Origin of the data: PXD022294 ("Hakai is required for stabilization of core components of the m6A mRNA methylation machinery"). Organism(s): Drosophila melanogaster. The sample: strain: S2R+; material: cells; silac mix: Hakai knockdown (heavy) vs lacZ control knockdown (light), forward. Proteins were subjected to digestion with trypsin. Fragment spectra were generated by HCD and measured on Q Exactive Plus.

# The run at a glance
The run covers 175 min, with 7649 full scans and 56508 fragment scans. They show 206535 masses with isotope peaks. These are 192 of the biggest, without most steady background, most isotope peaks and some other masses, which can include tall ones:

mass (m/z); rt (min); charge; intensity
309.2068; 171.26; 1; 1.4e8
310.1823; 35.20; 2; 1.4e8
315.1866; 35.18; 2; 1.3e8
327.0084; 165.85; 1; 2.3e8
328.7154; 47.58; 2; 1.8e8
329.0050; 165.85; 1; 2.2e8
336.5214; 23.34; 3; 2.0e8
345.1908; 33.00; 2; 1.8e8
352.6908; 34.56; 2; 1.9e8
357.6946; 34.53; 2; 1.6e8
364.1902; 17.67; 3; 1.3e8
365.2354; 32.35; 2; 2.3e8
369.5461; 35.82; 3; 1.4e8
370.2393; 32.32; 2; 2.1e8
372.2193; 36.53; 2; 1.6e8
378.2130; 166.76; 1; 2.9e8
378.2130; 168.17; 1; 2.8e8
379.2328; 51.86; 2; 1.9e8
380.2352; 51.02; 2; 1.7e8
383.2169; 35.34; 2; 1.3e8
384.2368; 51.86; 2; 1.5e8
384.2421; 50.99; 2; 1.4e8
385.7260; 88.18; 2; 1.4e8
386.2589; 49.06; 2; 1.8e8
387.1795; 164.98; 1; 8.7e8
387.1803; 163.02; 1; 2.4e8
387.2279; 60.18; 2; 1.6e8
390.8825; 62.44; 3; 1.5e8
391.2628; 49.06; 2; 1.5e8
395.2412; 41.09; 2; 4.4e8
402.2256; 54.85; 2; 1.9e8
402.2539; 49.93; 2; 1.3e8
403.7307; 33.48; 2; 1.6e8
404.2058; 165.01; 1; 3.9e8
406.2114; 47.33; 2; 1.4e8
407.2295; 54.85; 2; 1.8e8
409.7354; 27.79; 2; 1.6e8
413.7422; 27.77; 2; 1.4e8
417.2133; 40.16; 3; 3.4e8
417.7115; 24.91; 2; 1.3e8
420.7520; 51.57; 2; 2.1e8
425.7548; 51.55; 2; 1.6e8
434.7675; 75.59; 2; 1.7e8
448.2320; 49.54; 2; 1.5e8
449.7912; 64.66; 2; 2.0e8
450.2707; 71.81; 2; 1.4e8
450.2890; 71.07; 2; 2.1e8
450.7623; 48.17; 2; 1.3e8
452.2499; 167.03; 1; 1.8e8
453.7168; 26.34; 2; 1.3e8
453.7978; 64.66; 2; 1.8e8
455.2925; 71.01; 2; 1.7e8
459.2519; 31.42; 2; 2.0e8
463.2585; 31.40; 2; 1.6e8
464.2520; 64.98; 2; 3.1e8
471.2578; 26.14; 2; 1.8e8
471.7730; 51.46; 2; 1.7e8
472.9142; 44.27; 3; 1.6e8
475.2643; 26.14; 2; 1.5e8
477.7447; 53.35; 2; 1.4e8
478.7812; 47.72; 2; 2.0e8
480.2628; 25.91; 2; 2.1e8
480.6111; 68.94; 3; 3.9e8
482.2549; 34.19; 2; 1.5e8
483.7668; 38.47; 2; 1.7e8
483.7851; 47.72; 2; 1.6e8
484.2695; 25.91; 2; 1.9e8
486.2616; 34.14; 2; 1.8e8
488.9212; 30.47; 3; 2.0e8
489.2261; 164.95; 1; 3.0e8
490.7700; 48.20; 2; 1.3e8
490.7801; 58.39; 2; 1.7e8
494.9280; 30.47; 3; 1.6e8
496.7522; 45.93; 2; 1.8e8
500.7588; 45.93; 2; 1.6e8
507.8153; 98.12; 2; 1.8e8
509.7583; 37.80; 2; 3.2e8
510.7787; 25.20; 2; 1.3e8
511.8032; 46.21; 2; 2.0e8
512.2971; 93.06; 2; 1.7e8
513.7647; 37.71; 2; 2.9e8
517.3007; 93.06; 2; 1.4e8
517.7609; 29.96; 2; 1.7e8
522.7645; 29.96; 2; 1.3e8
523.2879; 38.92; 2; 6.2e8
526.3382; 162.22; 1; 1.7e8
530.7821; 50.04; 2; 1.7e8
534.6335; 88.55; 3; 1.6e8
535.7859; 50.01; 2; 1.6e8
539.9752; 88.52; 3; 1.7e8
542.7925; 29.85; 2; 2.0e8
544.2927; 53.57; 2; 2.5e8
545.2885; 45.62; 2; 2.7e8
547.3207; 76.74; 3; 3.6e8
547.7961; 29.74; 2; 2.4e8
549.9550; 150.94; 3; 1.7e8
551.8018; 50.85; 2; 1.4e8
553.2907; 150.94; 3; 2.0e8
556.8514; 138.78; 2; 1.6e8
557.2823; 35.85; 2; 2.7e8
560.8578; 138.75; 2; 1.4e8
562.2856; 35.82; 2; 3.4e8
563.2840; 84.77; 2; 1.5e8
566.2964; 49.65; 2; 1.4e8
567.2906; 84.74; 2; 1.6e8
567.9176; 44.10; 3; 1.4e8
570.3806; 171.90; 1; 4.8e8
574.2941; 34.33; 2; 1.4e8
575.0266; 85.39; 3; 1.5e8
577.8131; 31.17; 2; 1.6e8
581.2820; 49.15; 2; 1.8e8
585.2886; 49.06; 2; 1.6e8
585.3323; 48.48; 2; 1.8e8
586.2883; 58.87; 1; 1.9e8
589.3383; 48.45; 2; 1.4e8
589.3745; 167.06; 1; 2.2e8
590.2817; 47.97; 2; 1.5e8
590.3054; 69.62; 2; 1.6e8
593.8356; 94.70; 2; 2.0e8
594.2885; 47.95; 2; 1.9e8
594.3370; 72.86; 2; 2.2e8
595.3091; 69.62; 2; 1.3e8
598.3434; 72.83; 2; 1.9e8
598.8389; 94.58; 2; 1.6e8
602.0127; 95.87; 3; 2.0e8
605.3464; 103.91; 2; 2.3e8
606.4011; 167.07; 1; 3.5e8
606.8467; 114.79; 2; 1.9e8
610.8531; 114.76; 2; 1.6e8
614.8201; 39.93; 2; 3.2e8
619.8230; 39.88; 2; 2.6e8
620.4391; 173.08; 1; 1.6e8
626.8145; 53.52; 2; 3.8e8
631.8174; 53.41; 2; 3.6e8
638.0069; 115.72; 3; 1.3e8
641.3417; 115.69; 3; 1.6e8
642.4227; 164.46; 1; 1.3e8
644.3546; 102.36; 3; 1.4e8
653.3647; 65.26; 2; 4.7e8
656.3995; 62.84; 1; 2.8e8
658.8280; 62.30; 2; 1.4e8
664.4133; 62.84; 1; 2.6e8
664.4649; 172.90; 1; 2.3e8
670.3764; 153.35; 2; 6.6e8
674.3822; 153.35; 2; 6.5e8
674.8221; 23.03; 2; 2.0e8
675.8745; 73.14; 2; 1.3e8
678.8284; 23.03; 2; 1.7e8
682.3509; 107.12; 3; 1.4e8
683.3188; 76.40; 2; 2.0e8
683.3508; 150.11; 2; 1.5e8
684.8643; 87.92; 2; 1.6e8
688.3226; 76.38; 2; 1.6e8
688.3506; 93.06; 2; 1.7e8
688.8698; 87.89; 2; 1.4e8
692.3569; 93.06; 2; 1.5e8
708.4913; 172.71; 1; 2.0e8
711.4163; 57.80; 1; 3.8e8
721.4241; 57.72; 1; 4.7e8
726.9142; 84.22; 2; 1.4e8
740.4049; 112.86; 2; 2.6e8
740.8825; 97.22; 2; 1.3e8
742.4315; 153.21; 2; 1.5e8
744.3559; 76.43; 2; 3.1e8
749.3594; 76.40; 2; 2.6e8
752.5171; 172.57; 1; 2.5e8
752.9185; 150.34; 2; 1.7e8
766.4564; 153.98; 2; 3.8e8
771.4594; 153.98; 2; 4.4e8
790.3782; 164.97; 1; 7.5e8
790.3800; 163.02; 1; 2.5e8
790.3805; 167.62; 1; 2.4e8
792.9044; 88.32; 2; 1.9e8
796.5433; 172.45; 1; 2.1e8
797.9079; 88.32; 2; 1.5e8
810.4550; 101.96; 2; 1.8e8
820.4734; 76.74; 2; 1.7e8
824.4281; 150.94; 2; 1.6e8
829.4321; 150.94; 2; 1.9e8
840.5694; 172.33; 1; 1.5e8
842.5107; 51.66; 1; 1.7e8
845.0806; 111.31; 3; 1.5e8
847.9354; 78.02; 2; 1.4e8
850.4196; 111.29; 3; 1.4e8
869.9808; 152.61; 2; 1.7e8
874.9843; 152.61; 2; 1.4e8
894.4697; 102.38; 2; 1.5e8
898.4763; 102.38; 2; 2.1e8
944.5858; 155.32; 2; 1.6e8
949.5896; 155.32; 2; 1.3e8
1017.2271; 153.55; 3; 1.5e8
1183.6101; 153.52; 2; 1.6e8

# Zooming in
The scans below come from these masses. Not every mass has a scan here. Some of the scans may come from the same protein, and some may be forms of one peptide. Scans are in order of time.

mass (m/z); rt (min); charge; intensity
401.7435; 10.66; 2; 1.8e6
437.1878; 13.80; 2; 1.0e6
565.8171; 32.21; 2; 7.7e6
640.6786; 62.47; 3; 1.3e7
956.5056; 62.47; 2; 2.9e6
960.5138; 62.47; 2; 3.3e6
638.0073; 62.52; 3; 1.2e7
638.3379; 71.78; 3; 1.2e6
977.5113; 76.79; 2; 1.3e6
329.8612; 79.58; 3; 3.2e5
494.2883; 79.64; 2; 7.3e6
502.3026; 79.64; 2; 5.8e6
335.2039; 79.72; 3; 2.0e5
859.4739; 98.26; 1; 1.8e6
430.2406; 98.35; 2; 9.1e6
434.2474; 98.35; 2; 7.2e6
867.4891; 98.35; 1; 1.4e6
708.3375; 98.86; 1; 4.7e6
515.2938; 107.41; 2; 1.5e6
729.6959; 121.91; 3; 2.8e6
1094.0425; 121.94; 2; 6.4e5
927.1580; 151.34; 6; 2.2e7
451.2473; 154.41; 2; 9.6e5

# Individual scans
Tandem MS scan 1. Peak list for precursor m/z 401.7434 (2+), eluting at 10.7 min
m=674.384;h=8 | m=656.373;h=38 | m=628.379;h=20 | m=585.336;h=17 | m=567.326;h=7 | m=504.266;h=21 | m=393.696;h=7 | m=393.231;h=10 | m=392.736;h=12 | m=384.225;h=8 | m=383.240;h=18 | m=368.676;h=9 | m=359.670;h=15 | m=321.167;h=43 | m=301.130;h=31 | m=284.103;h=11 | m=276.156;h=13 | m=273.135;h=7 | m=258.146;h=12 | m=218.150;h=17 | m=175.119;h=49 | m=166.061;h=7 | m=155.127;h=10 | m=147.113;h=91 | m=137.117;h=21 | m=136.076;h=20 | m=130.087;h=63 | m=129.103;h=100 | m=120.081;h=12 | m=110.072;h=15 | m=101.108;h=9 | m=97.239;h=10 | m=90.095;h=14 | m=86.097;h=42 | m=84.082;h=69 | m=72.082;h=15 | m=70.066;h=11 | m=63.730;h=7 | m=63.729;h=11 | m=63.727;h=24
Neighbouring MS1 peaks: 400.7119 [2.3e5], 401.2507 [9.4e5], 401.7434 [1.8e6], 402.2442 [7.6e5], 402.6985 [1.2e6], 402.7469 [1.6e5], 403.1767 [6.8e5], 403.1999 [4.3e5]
Top hit: LREVSAK 80%
Source protein: PTB domain-containing adapter protein ced-6 (ced-6, Q7JUY7), if the peptide is right
Peak identities: 72.082 is Imm-V; 84.082 is Imm-K-NH3; 86.097 is Imm-L/I; 101.108 is Imm-K; 129.103 is y1-H2O; 130.087 is y1-NH3; 147.113 is y1; 218.150 is y2; 258.146 is y5-H2O++; 392.736 is p-H2O++; 393.231 is p-NH3++; 567.326 is b5-H2O; 585.336 is b5; 628.379 is a6; 656.373 is b6

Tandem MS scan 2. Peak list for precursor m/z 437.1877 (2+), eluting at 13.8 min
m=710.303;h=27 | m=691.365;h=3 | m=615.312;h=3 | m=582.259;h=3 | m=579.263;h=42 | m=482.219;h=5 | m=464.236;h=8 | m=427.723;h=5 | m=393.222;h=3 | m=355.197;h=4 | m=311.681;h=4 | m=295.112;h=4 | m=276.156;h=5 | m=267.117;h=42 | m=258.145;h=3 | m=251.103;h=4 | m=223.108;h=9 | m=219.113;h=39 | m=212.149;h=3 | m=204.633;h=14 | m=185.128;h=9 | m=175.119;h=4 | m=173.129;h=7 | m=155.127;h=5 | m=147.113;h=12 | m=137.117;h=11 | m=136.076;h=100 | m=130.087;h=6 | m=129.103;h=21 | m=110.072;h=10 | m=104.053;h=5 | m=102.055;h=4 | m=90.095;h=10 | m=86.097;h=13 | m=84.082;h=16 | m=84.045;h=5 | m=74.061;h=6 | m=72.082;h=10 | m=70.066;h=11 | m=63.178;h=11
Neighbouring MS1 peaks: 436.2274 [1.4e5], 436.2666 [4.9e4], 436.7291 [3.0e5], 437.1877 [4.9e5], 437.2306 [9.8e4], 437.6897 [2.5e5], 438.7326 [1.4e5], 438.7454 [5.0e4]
Top hit: YMDSTEK 99%
Source protein: PTB domain-containing adapter protein ced-6 (ced-6, Q7JUY7)
Peak identities: 74.061 is Imm-T; 84.045 is Imm-E-H2O; 84.082 is Imm-K-NH3; 102.055 is Imm-E; 104.053 is Imm-M; 129.103 is y1-H2O; 130.087 is y1-NH3; 136.076 is Imm-Y; 147.113 is y1; 258.145 is y2-H2O; 267.117 is a2; 276.156 is y2; 295.112 is b2; 464.236 is y4; 579.263 is y5; 710.303 is y6

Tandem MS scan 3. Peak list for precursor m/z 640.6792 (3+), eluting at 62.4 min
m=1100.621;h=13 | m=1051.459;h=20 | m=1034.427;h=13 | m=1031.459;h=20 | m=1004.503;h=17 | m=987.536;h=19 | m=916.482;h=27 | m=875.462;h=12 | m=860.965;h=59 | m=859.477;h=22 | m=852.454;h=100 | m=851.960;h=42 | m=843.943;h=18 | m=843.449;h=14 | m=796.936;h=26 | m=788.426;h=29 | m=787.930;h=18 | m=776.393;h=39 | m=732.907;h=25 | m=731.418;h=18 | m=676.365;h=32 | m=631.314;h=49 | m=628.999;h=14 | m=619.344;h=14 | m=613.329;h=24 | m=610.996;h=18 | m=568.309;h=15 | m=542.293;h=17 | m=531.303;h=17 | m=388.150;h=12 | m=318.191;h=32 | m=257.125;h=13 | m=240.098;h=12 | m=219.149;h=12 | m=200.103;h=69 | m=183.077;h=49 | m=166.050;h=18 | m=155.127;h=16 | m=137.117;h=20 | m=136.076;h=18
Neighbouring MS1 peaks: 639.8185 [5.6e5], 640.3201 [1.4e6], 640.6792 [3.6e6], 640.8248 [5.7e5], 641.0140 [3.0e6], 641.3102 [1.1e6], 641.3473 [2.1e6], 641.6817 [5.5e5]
Top hit: AQQQINHLQQTVNVYK[Label:13C(6)15N(2)] 99%
Source protein: PTB domain-containing adapter protein ced-6 (ced-6, Q7JUY7)
Peak identities: 136.076 is Imm-Y; 137.117 is y1-H2O; 155.127 is y1; 183.077 is b2-NH3; 200.103 is b2; 257.125 is int(QQ); 318.191 is y2; 531.303 is y4; 619.344 is y10++; 676.365 is y11++; 731.418 is y6; 732.907 is y12++; 787.930 is y13-H2O++; 788.426 is y13-NH3++; 796.936 is y13++; 851.960 is y14-H2O++; 852.454 is y14-NH3++; 859.477 is y7; 860.965 is y14++; 987.536 is y8; 1100.621 is y9

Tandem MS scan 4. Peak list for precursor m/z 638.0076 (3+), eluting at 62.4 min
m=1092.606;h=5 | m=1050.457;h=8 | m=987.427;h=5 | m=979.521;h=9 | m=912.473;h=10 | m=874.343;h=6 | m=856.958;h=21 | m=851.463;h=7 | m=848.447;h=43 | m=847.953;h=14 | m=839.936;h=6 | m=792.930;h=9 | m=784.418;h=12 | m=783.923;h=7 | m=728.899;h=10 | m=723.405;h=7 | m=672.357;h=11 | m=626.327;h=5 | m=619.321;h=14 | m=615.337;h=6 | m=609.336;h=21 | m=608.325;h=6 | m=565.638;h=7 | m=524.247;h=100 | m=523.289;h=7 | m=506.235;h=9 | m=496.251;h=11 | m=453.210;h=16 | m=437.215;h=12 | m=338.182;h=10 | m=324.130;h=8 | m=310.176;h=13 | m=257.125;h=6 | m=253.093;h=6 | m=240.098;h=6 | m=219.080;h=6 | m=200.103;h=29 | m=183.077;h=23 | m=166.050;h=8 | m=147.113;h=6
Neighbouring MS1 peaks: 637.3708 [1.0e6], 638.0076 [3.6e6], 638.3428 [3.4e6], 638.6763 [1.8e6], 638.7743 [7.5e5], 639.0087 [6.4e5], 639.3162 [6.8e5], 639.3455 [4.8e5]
Relative to scan 3, the neutral mass is about 8.01 Da lighter. The peaks in common include that scan's b2. Shifted by that mass: scan 3's y1 to 147.113, y2 to 310.176, y4 to 523.289, y6 to 723.405, y7 to 851.463.
Top hit: AQQQINHLQQTVNVYK 99%
Source protein: PTB domain-containing adapter protein ced-6 (ced-6, Q7JUY7)
Peak identities: 147.113 is y1; 183.077 is b2-NH3; 200.103 is b2; 257.125 is int(QQ); 310.176 is y2; 523.289 is y4; 615.337 is y10++; 672.357 is y11++; 723.405 is y6; 728.899 is y12++; 783.923 is y13-H2O++; 784.418 is y13-NH3++; 792.930 is y13++; 847.953 is y14-H2O++; 848.447 is y14-NH3++; 851.463 is y7; 856.958 is y14++; 912.473 is y15-NH3++; 979.521 is y8; 1092.606 is y9

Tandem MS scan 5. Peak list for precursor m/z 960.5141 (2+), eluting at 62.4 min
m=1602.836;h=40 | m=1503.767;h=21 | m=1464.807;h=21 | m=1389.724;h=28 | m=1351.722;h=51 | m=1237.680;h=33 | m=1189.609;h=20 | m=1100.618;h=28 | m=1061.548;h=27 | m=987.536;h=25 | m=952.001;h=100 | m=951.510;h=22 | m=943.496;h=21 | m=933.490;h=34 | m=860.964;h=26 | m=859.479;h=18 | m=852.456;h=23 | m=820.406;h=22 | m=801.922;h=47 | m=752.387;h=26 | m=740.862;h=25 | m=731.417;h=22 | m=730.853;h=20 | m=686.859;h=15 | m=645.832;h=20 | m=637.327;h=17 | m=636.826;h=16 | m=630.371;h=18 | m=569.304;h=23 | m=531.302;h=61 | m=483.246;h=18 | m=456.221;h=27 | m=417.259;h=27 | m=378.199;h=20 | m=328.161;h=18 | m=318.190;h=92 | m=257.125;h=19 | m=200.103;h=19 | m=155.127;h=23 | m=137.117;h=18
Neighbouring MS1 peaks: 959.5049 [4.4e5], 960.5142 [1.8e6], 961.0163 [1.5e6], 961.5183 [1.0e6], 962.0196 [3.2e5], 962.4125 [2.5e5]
The same neutral mass as scan 3, in a different charge state and at about the same time. The peaks in common include that scan's y1, y2, y4, y6, y7, y8, y9 and y14++.
Top hit: AQQQINHLQQTVNVYK[Label:13C(6)15N(2)] 99%
Source protein: PTB domain-containing adapter protein ced-6 (ced-6, Q7JUY7)
Peak identities: 137.117 is y1-H2O; 155.127 is y1; 200.103 is b2; 257.125 is int(QQ); 318.190 is y2; 328.161 is b3; 417.259 is y3; 456.221 is b4; 531.302 is y4; 569.304 is b5; 630.371 is y5; 636.826 is b11-H2O++; 637.327 is b11-H2O++ 13C; 645.832 is b11++; 686.859 is b12-NH3++; 731.417 is y6; 752.387 is b13++; 801.922 is b14++; 820.406 is b7; 852.456 is y14-NH3++; 859.479 is y7; 860.964 is y14++; 933.490 is b8; 951.510 is p-H2O++; 952.001 is p-NH3++; 987.536 is y8; 1061.548 is b9; 1100.618 is y9; 1189.609 is b10; 1237.680 is y10; 1351.722 is y11; 1389.724 is b12; 1464.807 is y12; 1503.767 is b13; 1602.836 is b14

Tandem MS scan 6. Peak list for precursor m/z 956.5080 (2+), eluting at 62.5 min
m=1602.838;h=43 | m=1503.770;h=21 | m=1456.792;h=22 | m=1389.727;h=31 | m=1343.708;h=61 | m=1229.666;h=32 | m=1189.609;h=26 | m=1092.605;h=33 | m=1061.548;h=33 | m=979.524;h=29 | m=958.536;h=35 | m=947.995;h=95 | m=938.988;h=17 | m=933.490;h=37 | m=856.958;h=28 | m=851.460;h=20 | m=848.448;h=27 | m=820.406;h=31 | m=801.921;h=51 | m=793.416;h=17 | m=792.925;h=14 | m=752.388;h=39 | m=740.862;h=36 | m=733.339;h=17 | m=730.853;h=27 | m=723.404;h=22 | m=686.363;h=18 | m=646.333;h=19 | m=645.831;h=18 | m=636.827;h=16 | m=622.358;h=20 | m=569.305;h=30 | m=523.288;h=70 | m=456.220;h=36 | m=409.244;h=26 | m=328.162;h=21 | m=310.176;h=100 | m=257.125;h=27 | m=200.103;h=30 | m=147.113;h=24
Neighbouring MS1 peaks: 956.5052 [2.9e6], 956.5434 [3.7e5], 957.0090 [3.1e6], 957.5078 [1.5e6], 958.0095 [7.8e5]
Same neutral mass as scan 4, in a different charge state and at about the same time. Recurring here: that scan's y2, y4, y6, y7, y8, y9, y13++ and y14++.
Top hit: AQQQINHLQQTVNVYK 99%
Source protein: PTB domain-containing adapter protein ced-6 (ced-6, Q7JUY7)
Peak identities: 147.113 is y1; 200.103 is b2; 257.125 is int(QQ); 310.176 is y2; 328.162 is b3; 409.244 is y3; 456.220 is b4; 523.288 is y4; 569.305 is b5; 622.358 is y5; 636.827 is b11-H2O++; 645.831 is b11++; 646.333 is b11++ 13C; 686.363 is b12-H2O++; 723.404 is y6; 752.388 is b13++; 792.925 is y13++; 793.416 is b14-NH3++; 801.921 is b14++; 820.406 is b7; 848.448 is y14-NH3++; 851.460 is y7; 856.958 is y14++; 933.490 is b8; 947.995 is p-NH3++; 979.524 is y8; 1061.548 is b9; 1092.605 is y9; 1189.609 is b10; 1229.666 is y10; 1343.708 is y11; 1389.727 is b12; 1456.792 is y12; 1503.770 is b13; 1602.838 is b14

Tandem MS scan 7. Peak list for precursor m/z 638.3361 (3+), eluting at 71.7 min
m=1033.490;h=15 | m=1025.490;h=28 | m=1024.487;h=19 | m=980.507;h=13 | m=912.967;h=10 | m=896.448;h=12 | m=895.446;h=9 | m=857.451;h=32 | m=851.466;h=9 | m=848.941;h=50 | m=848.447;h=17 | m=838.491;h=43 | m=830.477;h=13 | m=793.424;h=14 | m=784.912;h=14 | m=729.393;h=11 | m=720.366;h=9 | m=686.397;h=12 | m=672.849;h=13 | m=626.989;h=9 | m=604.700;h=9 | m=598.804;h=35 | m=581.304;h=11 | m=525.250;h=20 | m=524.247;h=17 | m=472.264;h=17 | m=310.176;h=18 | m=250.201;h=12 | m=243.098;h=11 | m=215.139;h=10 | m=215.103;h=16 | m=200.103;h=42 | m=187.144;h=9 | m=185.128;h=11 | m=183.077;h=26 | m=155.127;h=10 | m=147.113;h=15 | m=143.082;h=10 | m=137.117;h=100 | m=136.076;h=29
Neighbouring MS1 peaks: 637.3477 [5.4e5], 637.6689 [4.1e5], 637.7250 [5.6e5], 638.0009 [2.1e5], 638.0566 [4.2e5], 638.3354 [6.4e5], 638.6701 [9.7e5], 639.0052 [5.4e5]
Against scan 6, this peptide measures about 0.99 Da heavier. Shared peaks include that scan's b2, y1, y2 and y7. Moved by the same mass, divided by the ion's charge: that scan's y8 to 980.507, y13++ to 793.424, y14++ to 857.451.
Top hit: AQQQINHLQ[Deamidated]QTVNVYK 90%
Source protein: PTB domain-containing adapter protein ced-6 (ced-6, Q7JUY7)
Peak identities: 136.076 is Imm-Y; 147.113 is y1; 183.077 is b2-NH3; 200.103 is b2; 310.176 is y2; 672.849 is y11++; 729.393 is y12++; 784.912 is y13-NH3++; 793.424 is y13++; 848.447 is y14-H2O++; 848.941 is y14-NH3++; 851.466 is y7; 857.451 is y14++; 912.967 is y15-NH3++; 980.507 is y8

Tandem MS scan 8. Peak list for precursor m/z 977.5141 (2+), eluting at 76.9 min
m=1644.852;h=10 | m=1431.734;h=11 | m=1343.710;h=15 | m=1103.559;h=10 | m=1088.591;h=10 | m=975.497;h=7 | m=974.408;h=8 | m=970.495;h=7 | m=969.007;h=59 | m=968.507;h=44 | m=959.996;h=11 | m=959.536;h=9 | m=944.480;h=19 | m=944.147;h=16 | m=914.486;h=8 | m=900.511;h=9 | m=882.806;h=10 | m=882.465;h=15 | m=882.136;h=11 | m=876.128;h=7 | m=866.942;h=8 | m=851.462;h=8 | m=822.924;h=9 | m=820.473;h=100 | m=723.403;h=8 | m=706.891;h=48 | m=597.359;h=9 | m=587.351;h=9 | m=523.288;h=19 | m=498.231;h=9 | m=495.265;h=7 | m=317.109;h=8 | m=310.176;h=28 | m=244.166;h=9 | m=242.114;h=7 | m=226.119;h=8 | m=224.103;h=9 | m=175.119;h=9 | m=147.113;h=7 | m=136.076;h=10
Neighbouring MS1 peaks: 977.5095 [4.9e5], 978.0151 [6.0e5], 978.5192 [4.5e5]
Compared with scan 6, this peptide measures about 42.01 Da heavier. Shared peaks include that scan's y1, y2, y4, y6, y7 and y11. Shifted by that mass: that scan's b2 to 242.114, b4 to 498.231, b8 to 975.497, b9 to 1103.559, b12 to 1431.734.
Top hit: [Acetyl]-AQQQINHLQQTVNVYK 75%
Source protein: PTB domain-containing adapter protein ced-6 (ced-6, Q7JUY7), if the peptide is right
Peak identities: 136.076 is Imm-Y; 147.113 is y1; 224.103 is b2-H2O; 242.114 is b2; 310.176 is y2; 498.231 is b4; 523.288 is y4; 723.403 is y6; 822.924 is b14++; 851.462 is y7; 968.507 is p-H2O++; 969.007 is p-H2O++ 13C; 975.497 is b8; 1103.559 is b9; 1343.710 is y11; 1431.734 is b12; 1644.852 is b14

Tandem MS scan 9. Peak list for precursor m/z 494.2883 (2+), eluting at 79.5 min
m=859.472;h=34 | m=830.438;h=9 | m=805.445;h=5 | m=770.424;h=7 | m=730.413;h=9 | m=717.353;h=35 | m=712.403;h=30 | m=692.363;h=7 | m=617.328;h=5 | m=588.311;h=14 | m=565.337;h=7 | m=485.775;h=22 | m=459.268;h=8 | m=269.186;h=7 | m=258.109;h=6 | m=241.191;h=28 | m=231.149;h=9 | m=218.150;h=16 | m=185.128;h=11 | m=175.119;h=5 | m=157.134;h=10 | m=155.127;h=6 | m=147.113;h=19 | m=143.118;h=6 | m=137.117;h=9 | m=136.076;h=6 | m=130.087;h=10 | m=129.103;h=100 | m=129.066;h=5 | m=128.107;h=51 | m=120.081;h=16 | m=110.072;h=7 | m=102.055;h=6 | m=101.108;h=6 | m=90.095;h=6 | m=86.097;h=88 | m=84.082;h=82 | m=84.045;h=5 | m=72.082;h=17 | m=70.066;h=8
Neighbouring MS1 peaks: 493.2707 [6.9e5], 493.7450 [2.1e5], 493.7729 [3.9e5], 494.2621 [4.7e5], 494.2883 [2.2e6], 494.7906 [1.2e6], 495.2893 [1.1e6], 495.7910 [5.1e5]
Top hit: KFFSFIAK 99%
Source protein: PTB domain-containing adapter protein ced-6 (ced-6, Q7JUY7)
Peak identities: 84.082 is Imm-K-NH3; 86.097 is Imm-L/I; 101.108 is a1; 120.081 is Imm-F; 129.103 is y1-H2O; 130.087 is y1-NH3; 147.113 is y1; 218.150 is y2; 485.775 is p-NH3++; 565.337 is y5; 712.403 is y6; 770.424 is b6; 859.472 is y7

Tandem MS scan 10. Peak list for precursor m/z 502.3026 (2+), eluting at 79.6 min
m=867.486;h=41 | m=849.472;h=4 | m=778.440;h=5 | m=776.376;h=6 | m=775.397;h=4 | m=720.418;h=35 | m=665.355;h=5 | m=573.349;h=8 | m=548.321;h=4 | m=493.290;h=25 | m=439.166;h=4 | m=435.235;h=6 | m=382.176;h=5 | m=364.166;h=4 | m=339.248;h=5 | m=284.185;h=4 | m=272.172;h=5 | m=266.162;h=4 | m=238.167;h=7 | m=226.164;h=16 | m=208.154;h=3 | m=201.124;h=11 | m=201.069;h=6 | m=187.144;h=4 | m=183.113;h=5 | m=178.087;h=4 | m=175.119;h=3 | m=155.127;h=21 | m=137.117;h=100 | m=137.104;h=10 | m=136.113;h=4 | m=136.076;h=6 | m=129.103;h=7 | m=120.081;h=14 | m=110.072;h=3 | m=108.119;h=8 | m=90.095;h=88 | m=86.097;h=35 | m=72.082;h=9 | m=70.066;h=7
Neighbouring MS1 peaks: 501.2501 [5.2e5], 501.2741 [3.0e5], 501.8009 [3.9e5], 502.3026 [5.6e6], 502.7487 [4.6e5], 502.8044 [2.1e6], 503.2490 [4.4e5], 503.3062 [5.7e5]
Top hit: K[Label:13C(6)15N(2)]FFSFIAK[Label:13C(6)15N(2)] 99%
Source protein: PTB domain-containing adapter protein ced-6 (ced-6, Q7JUY7)
Peak identities: 86.097 is Imm-L/I; 120.081 is Imm-F; 137.117 is y1-H2O; 155.127 is y1; 208.154 is y2-H2O; 226.164 is y2; 284.185 is b2; 339.248 is y3; 364.166 is int(FFS-H2O); 382.176 is int(FFS); 573.349 is y5; 665.355 is b5; 720.418 is y6; 778.440 is b6; 849.472 is b7; 867.486 is y7

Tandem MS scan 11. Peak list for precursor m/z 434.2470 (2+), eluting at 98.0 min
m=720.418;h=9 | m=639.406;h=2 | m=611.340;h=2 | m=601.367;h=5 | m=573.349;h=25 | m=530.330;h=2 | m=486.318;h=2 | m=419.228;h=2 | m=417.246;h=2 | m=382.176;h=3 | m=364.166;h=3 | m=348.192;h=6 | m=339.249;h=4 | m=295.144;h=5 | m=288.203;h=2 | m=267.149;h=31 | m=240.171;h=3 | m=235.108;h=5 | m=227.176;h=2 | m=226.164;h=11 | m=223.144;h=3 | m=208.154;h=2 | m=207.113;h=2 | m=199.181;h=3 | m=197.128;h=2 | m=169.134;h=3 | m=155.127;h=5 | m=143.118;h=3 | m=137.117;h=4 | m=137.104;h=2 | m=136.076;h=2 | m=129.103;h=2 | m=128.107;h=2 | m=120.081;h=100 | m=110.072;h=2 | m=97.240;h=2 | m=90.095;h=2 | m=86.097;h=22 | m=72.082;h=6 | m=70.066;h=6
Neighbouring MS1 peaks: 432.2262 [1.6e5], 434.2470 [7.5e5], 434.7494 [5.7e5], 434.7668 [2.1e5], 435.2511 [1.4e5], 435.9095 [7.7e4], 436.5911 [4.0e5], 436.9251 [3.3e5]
Against scan 10, this peptide measures about 136.11 Da lighter. The peaks in common include that scan's y1, y2, y3, y5 and y6.
Top hit: FFSFIAK[Label:13C(6)15N(2)] 99%
Source protein: PTB domain-containing adapter protein ced-6 (ced-6, Q7JUY7)
Peak identities: 86.097 is Imm-L/I; 120.081 is Imm-F; 137.117 is y1-H2O; 155.127 is y1; 207.113 is int(FS-CO); 208.154 is y2-H2O; 226.164 is y2; 235.108 is int(FS); 267.149 is a2; 295.144 is b2; 339.249 is y3; 348.192 is int(SFI); 364.166 is b3-H2O; 382.176 is b3; 419.228 is int(SFIA); 486.318 is y4; 573.349 is y5; 720.418 is y6

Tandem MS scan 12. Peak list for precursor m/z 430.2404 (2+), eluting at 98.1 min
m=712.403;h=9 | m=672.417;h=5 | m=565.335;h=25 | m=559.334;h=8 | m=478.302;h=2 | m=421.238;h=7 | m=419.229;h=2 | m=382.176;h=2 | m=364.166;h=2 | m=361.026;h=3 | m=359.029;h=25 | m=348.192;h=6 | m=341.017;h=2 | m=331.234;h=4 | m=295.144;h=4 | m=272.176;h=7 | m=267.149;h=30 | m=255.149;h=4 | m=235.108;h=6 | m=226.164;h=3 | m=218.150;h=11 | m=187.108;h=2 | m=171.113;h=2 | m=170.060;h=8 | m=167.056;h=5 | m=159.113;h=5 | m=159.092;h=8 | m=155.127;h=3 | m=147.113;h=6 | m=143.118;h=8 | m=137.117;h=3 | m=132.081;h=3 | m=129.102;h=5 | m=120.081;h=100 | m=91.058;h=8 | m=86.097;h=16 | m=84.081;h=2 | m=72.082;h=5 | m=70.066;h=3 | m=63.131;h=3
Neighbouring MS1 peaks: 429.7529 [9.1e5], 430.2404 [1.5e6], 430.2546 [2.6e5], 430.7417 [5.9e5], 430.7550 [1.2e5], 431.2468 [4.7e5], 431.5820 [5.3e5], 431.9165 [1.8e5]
Relative to scan 11, this peptide measures about 8.01 Da lighter. The peaks in common include scan 11's b2 and b3. Moved by the same mass: scan 11's y1 to 147.113, y2 to 218.150, y3 to 331.234, y4 to 478.302, y5 to 565.335.
Top hit: FFSFIAK 99%
Source protein: PTB domain-containing adapter protein ced-6 (ced-6, Q7JUY7)
Peak identities: 84.081 is Imm-K-NH3; 86.097 is Imm-L/I; 120.081 is Imm-F; 129.102 is y1-H2O; 147.113 is y1; 218.150 is y2; 235.108 is int(FS); 267.149 is a2; 295.144 is b2; 331.234 is y3; 348.192 is y6-NH3++; 364.166 is b3-H2O; 382.176 is b3; 419.229 is int(SFIA); 421.238 is p-H2O++; 478.302 is y4; 565.335 is y5; 712.403 is y6

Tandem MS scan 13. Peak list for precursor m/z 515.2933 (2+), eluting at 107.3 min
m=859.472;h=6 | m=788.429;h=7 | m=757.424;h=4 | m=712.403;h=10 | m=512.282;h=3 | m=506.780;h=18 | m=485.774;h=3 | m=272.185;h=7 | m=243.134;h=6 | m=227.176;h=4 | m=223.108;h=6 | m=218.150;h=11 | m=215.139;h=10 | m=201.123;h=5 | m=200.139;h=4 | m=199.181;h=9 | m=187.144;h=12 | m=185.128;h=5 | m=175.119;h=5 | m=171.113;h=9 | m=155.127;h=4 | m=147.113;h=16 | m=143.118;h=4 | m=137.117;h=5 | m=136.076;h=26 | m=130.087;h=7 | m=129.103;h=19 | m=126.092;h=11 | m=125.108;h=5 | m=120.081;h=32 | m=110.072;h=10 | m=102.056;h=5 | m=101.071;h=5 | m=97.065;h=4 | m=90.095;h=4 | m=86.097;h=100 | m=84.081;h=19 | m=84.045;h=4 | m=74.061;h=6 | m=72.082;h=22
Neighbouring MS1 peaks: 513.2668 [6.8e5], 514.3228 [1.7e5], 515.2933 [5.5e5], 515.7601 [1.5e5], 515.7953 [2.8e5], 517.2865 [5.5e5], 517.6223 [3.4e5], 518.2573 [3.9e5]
Compared with scan 9, the neutral mass is about 42.01 Da heavier. Shared peaks include that scan's y1, y2, y6 and y7.
Top hit: [Acetyl]-KFFSFIAK 90%
Source protein: PTB domain-containing adapter protein ced-6 (ced-6, Q7JUY7)
Peak identities: 84.081 is Imm-K-NH3; 86.097 is Imm-L/I; 120.081 is Imm-F; 129.103 is y1-H2O; 130.087 is y1-NH3; 143.118 is a1; 147.113 is y1; 171.113 is b1; 185.128 is int(IA); 200.139 is y2-H2O; 201.123 is y2-NH3; 218.150 is y2; 506.780 is p-NH3++; 712.403 is y6; 859.472 is y7

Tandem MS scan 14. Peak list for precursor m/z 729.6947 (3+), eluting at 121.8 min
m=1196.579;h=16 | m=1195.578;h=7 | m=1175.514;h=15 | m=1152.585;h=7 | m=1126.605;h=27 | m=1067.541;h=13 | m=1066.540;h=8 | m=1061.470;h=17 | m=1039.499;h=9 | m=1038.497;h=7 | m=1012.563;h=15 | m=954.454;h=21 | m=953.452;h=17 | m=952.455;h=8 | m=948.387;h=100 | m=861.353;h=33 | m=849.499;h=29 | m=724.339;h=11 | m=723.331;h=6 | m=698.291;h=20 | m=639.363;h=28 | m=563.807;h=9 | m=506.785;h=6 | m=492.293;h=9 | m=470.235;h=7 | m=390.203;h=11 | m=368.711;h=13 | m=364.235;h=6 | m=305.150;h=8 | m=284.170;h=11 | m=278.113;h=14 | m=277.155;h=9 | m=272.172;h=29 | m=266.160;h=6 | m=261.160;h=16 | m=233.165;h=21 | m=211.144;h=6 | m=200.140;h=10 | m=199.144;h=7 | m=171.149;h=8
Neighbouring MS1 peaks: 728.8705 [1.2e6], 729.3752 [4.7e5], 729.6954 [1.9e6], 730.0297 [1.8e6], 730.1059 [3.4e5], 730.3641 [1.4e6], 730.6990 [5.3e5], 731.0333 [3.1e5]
Top hit: ILHQFPLYNISYC[Nethylmaleimide]ADEK[Label:13C(6)15N(2)] 99%
Source protein: PTB domain-containing adapter protein ced-6 (ced-6, Q7JUY7)
Peak identities: 211.144 is int(PL); 266.160 is y2-H2O; 277.155 is int(LY); 278.113 is int(YN); 284.170 is y2; 364.235 is b3; 368.711 is b6++; 470.235 is y4; 492.293 is b4; 506.785 is b8++; 563.807 is b9++; 639.363 is b5; 698.291 is y5; 849.499 is b7; 861.353 is y6; 948.387 is y7; 952.455 is b15++; 1012.563 is b8; 1061.470 is y8; 1126.605 is b9; 1175.514 is y9

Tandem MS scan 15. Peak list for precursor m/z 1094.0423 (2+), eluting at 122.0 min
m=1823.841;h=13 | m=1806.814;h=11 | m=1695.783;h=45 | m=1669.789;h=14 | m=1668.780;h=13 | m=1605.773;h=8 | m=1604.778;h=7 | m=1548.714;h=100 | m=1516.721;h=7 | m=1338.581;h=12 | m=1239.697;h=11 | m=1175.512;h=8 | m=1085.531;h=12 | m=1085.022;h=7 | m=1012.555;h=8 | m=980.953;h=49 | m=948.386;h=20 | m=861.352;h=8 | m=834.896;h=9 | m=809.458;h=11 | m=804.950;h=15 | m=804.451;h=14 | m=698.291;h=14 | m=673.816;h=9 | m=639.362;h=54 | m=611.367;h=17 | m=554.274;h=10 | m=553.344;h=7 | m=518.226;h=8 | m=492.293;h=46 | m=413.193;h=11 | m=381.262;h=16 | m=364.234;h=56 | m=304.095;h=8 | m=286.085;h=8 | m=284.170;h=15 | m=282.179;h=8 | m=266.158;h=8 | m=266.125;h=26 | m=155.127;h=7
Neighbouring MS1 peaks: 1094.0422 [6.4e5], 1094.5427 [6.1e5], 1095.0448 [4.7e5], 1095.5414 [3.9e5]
The same neutral mass as scan 14, at another charge and at about the same time. Recurring here: scan 14's b4, b5, b8, y2, y5, y6, y7 and y9.
Top hit: ILHQFPLYNISYC[Nethylmaleimide]ADEK[Label:13C(6)15N(2)] 99%
Source protein: PTB domain-containing adapter protein ced-6 (ced-6, Q7JUY7)
Peak identities: 155.127 is y1; 266.125 is int(HQ); 266.158 is y2-H2O; 284.170 is y2; 364.234 is b3; 413.193 is int(HQF); 492.293 is b4; 611.367 is a5; 639.362 is b5; 698.291 is y5; 861.352 is y6; 948.386 is y7; 980.953 is y15++; 1012.555 is b8; 1085.531 is p-NH3++; 1175.512 is y9; 1239.697 is b10; 1338.581 is y10; 1548.714 is y12; 1695.783 is y13; 1806.814 is y14-NH3; 1823.841 is y14

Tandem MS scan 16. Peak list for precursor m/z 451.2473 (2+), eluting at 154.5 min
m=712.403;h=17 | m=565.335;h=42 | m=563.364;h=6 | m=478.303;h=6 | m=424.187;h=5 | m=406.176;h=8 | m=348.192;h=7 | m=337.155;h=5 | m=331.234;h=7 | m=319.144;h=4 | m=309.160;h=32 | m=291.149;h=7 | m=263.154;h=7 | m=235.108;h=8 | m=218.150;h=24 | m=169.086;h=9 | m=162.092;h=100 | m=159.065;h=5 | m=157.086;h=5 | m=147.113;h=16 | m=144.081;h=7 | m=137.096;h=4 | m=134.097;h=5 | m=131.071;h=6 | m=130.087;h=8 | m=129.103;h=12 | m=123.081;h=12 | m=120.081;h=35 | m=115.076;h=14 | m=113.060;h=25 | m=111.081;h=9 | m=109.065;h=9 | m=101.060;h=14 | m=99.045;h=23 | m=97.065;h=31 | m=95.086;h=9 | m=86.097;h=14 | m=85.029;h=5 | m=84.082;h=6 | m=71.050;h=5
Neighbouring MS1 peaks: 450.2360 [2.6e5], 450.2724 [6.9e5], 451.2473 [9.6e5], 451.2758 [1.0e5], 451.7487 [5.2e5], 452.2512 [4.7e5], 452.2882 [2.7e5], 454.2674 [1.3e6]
Compared with scan 12, the neutral mass is about 42.01 Da heavier. The peaks in common include that scan's y1, y2, y3, y4, y5 and y6. Shifted by that mass: scan 12's b2 to 337.155, b3 to 424.187.
Top hit: [Acetyl]-FFSFIAK 85%
Source protein: PTB domain-containing adapter protein ced-6 (ced-6, Q7JUY7)
Peak identities: 84.082 is Imm-K-NH3; 86.097 is Imm-L/I; 120.081 is Imm-F; 129.103 is y1-H2O; 130.087 is y1-NH3; 147.113 is y1; 162.092 is a1; 218.150 is y2; 235.108 is int(FS); 309.160 is a2; 319.144 is b2-H2O; 331.234 is y3; 337.155 is b2; 348.192 is y6-NH3++; 406.176 is b3-H2O; 424.187 is b3; 478.303 is y4; 565.335 is y5; 712.403 is y6

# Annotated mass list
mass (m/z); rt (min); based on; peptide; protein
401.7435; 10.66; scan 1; LREVSAK (uncertain); ced-6, if the peptide is right
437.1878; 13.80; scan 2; YMDSTEK; ced-6
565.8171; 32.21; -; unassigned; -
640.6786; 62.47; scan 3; AQQQINHLQQTVNVYK[Label:13C(6)15N(2)]; ced-6
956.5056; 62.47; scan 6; AQQQINHLQQTVNVYK; ced-6
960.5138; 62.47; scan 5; AQQQINHLQQTVNVYK[Label:13C(6)15N(2)]; ced-6
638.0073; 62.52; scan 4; AQQQINHLQQTVNVYK; ced-6
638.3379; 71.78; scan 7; AQQQINHLQ[Deamidated]QTVNVYK; ced-6
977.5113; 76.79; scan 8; [Acetyl]-AQQQINHLQQTVNVYK (uncertain); ced-6, if the peptide is right
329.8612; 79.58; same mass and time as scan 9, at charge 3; KFFSFIAK; ced-6
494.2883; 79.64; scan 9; KFFSFIAK; ced-6
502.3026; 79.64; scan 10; K[Label:13C(6)15N(2)]FFSFIAK[Label:13C(6)15N(2)]; ced-6
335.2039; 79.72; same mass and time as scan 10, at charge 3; K[Label:13C(6)15N(2)]FFSFIAK[Label:13C(6)15N(2)]; ced-6
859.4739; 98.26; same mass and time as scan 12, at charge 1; FFSFIAK; ced-6
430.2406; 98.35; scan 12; FFSFIAK; ced-6
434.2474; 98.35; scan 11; FFSFIAK[Label:13C(6)15N(2)]; ced-6
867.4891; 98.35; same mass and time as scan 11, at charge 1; FFSFIAK[Label:13C(6)15N(2)]; ced-6
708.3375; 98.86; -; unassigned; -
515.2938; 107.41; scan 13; [Acetyl]-KFFSFIAK; ced-6
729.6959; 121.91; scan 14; ILHQFPLYNISYC[Nethylmaleimide]ADEK[Label:13C(6)15N(2)]; ced-6
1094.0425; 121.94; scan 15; ILHQFPLYNISYC[Nethylmaleimide]ADEK[Label:13C(6)15N(2)]; ced-6
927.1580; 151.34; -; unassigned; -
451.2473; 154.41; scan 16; [Acetyl]-FFSFIAK; ced-6

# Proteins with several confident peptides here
- Scans 2, 3, 4, 5, 6, 7, 9, 10, 11, 12, 13, 14, 15 and 16: 5 peptides of PTB domain-containing adapter protein ced-6 (ced-6, Q7JUY7). These scans cover residues 154-170, 174-181, 240-246 and 252-267 of its 517 residues. Scans 1 and 8 may belong here too.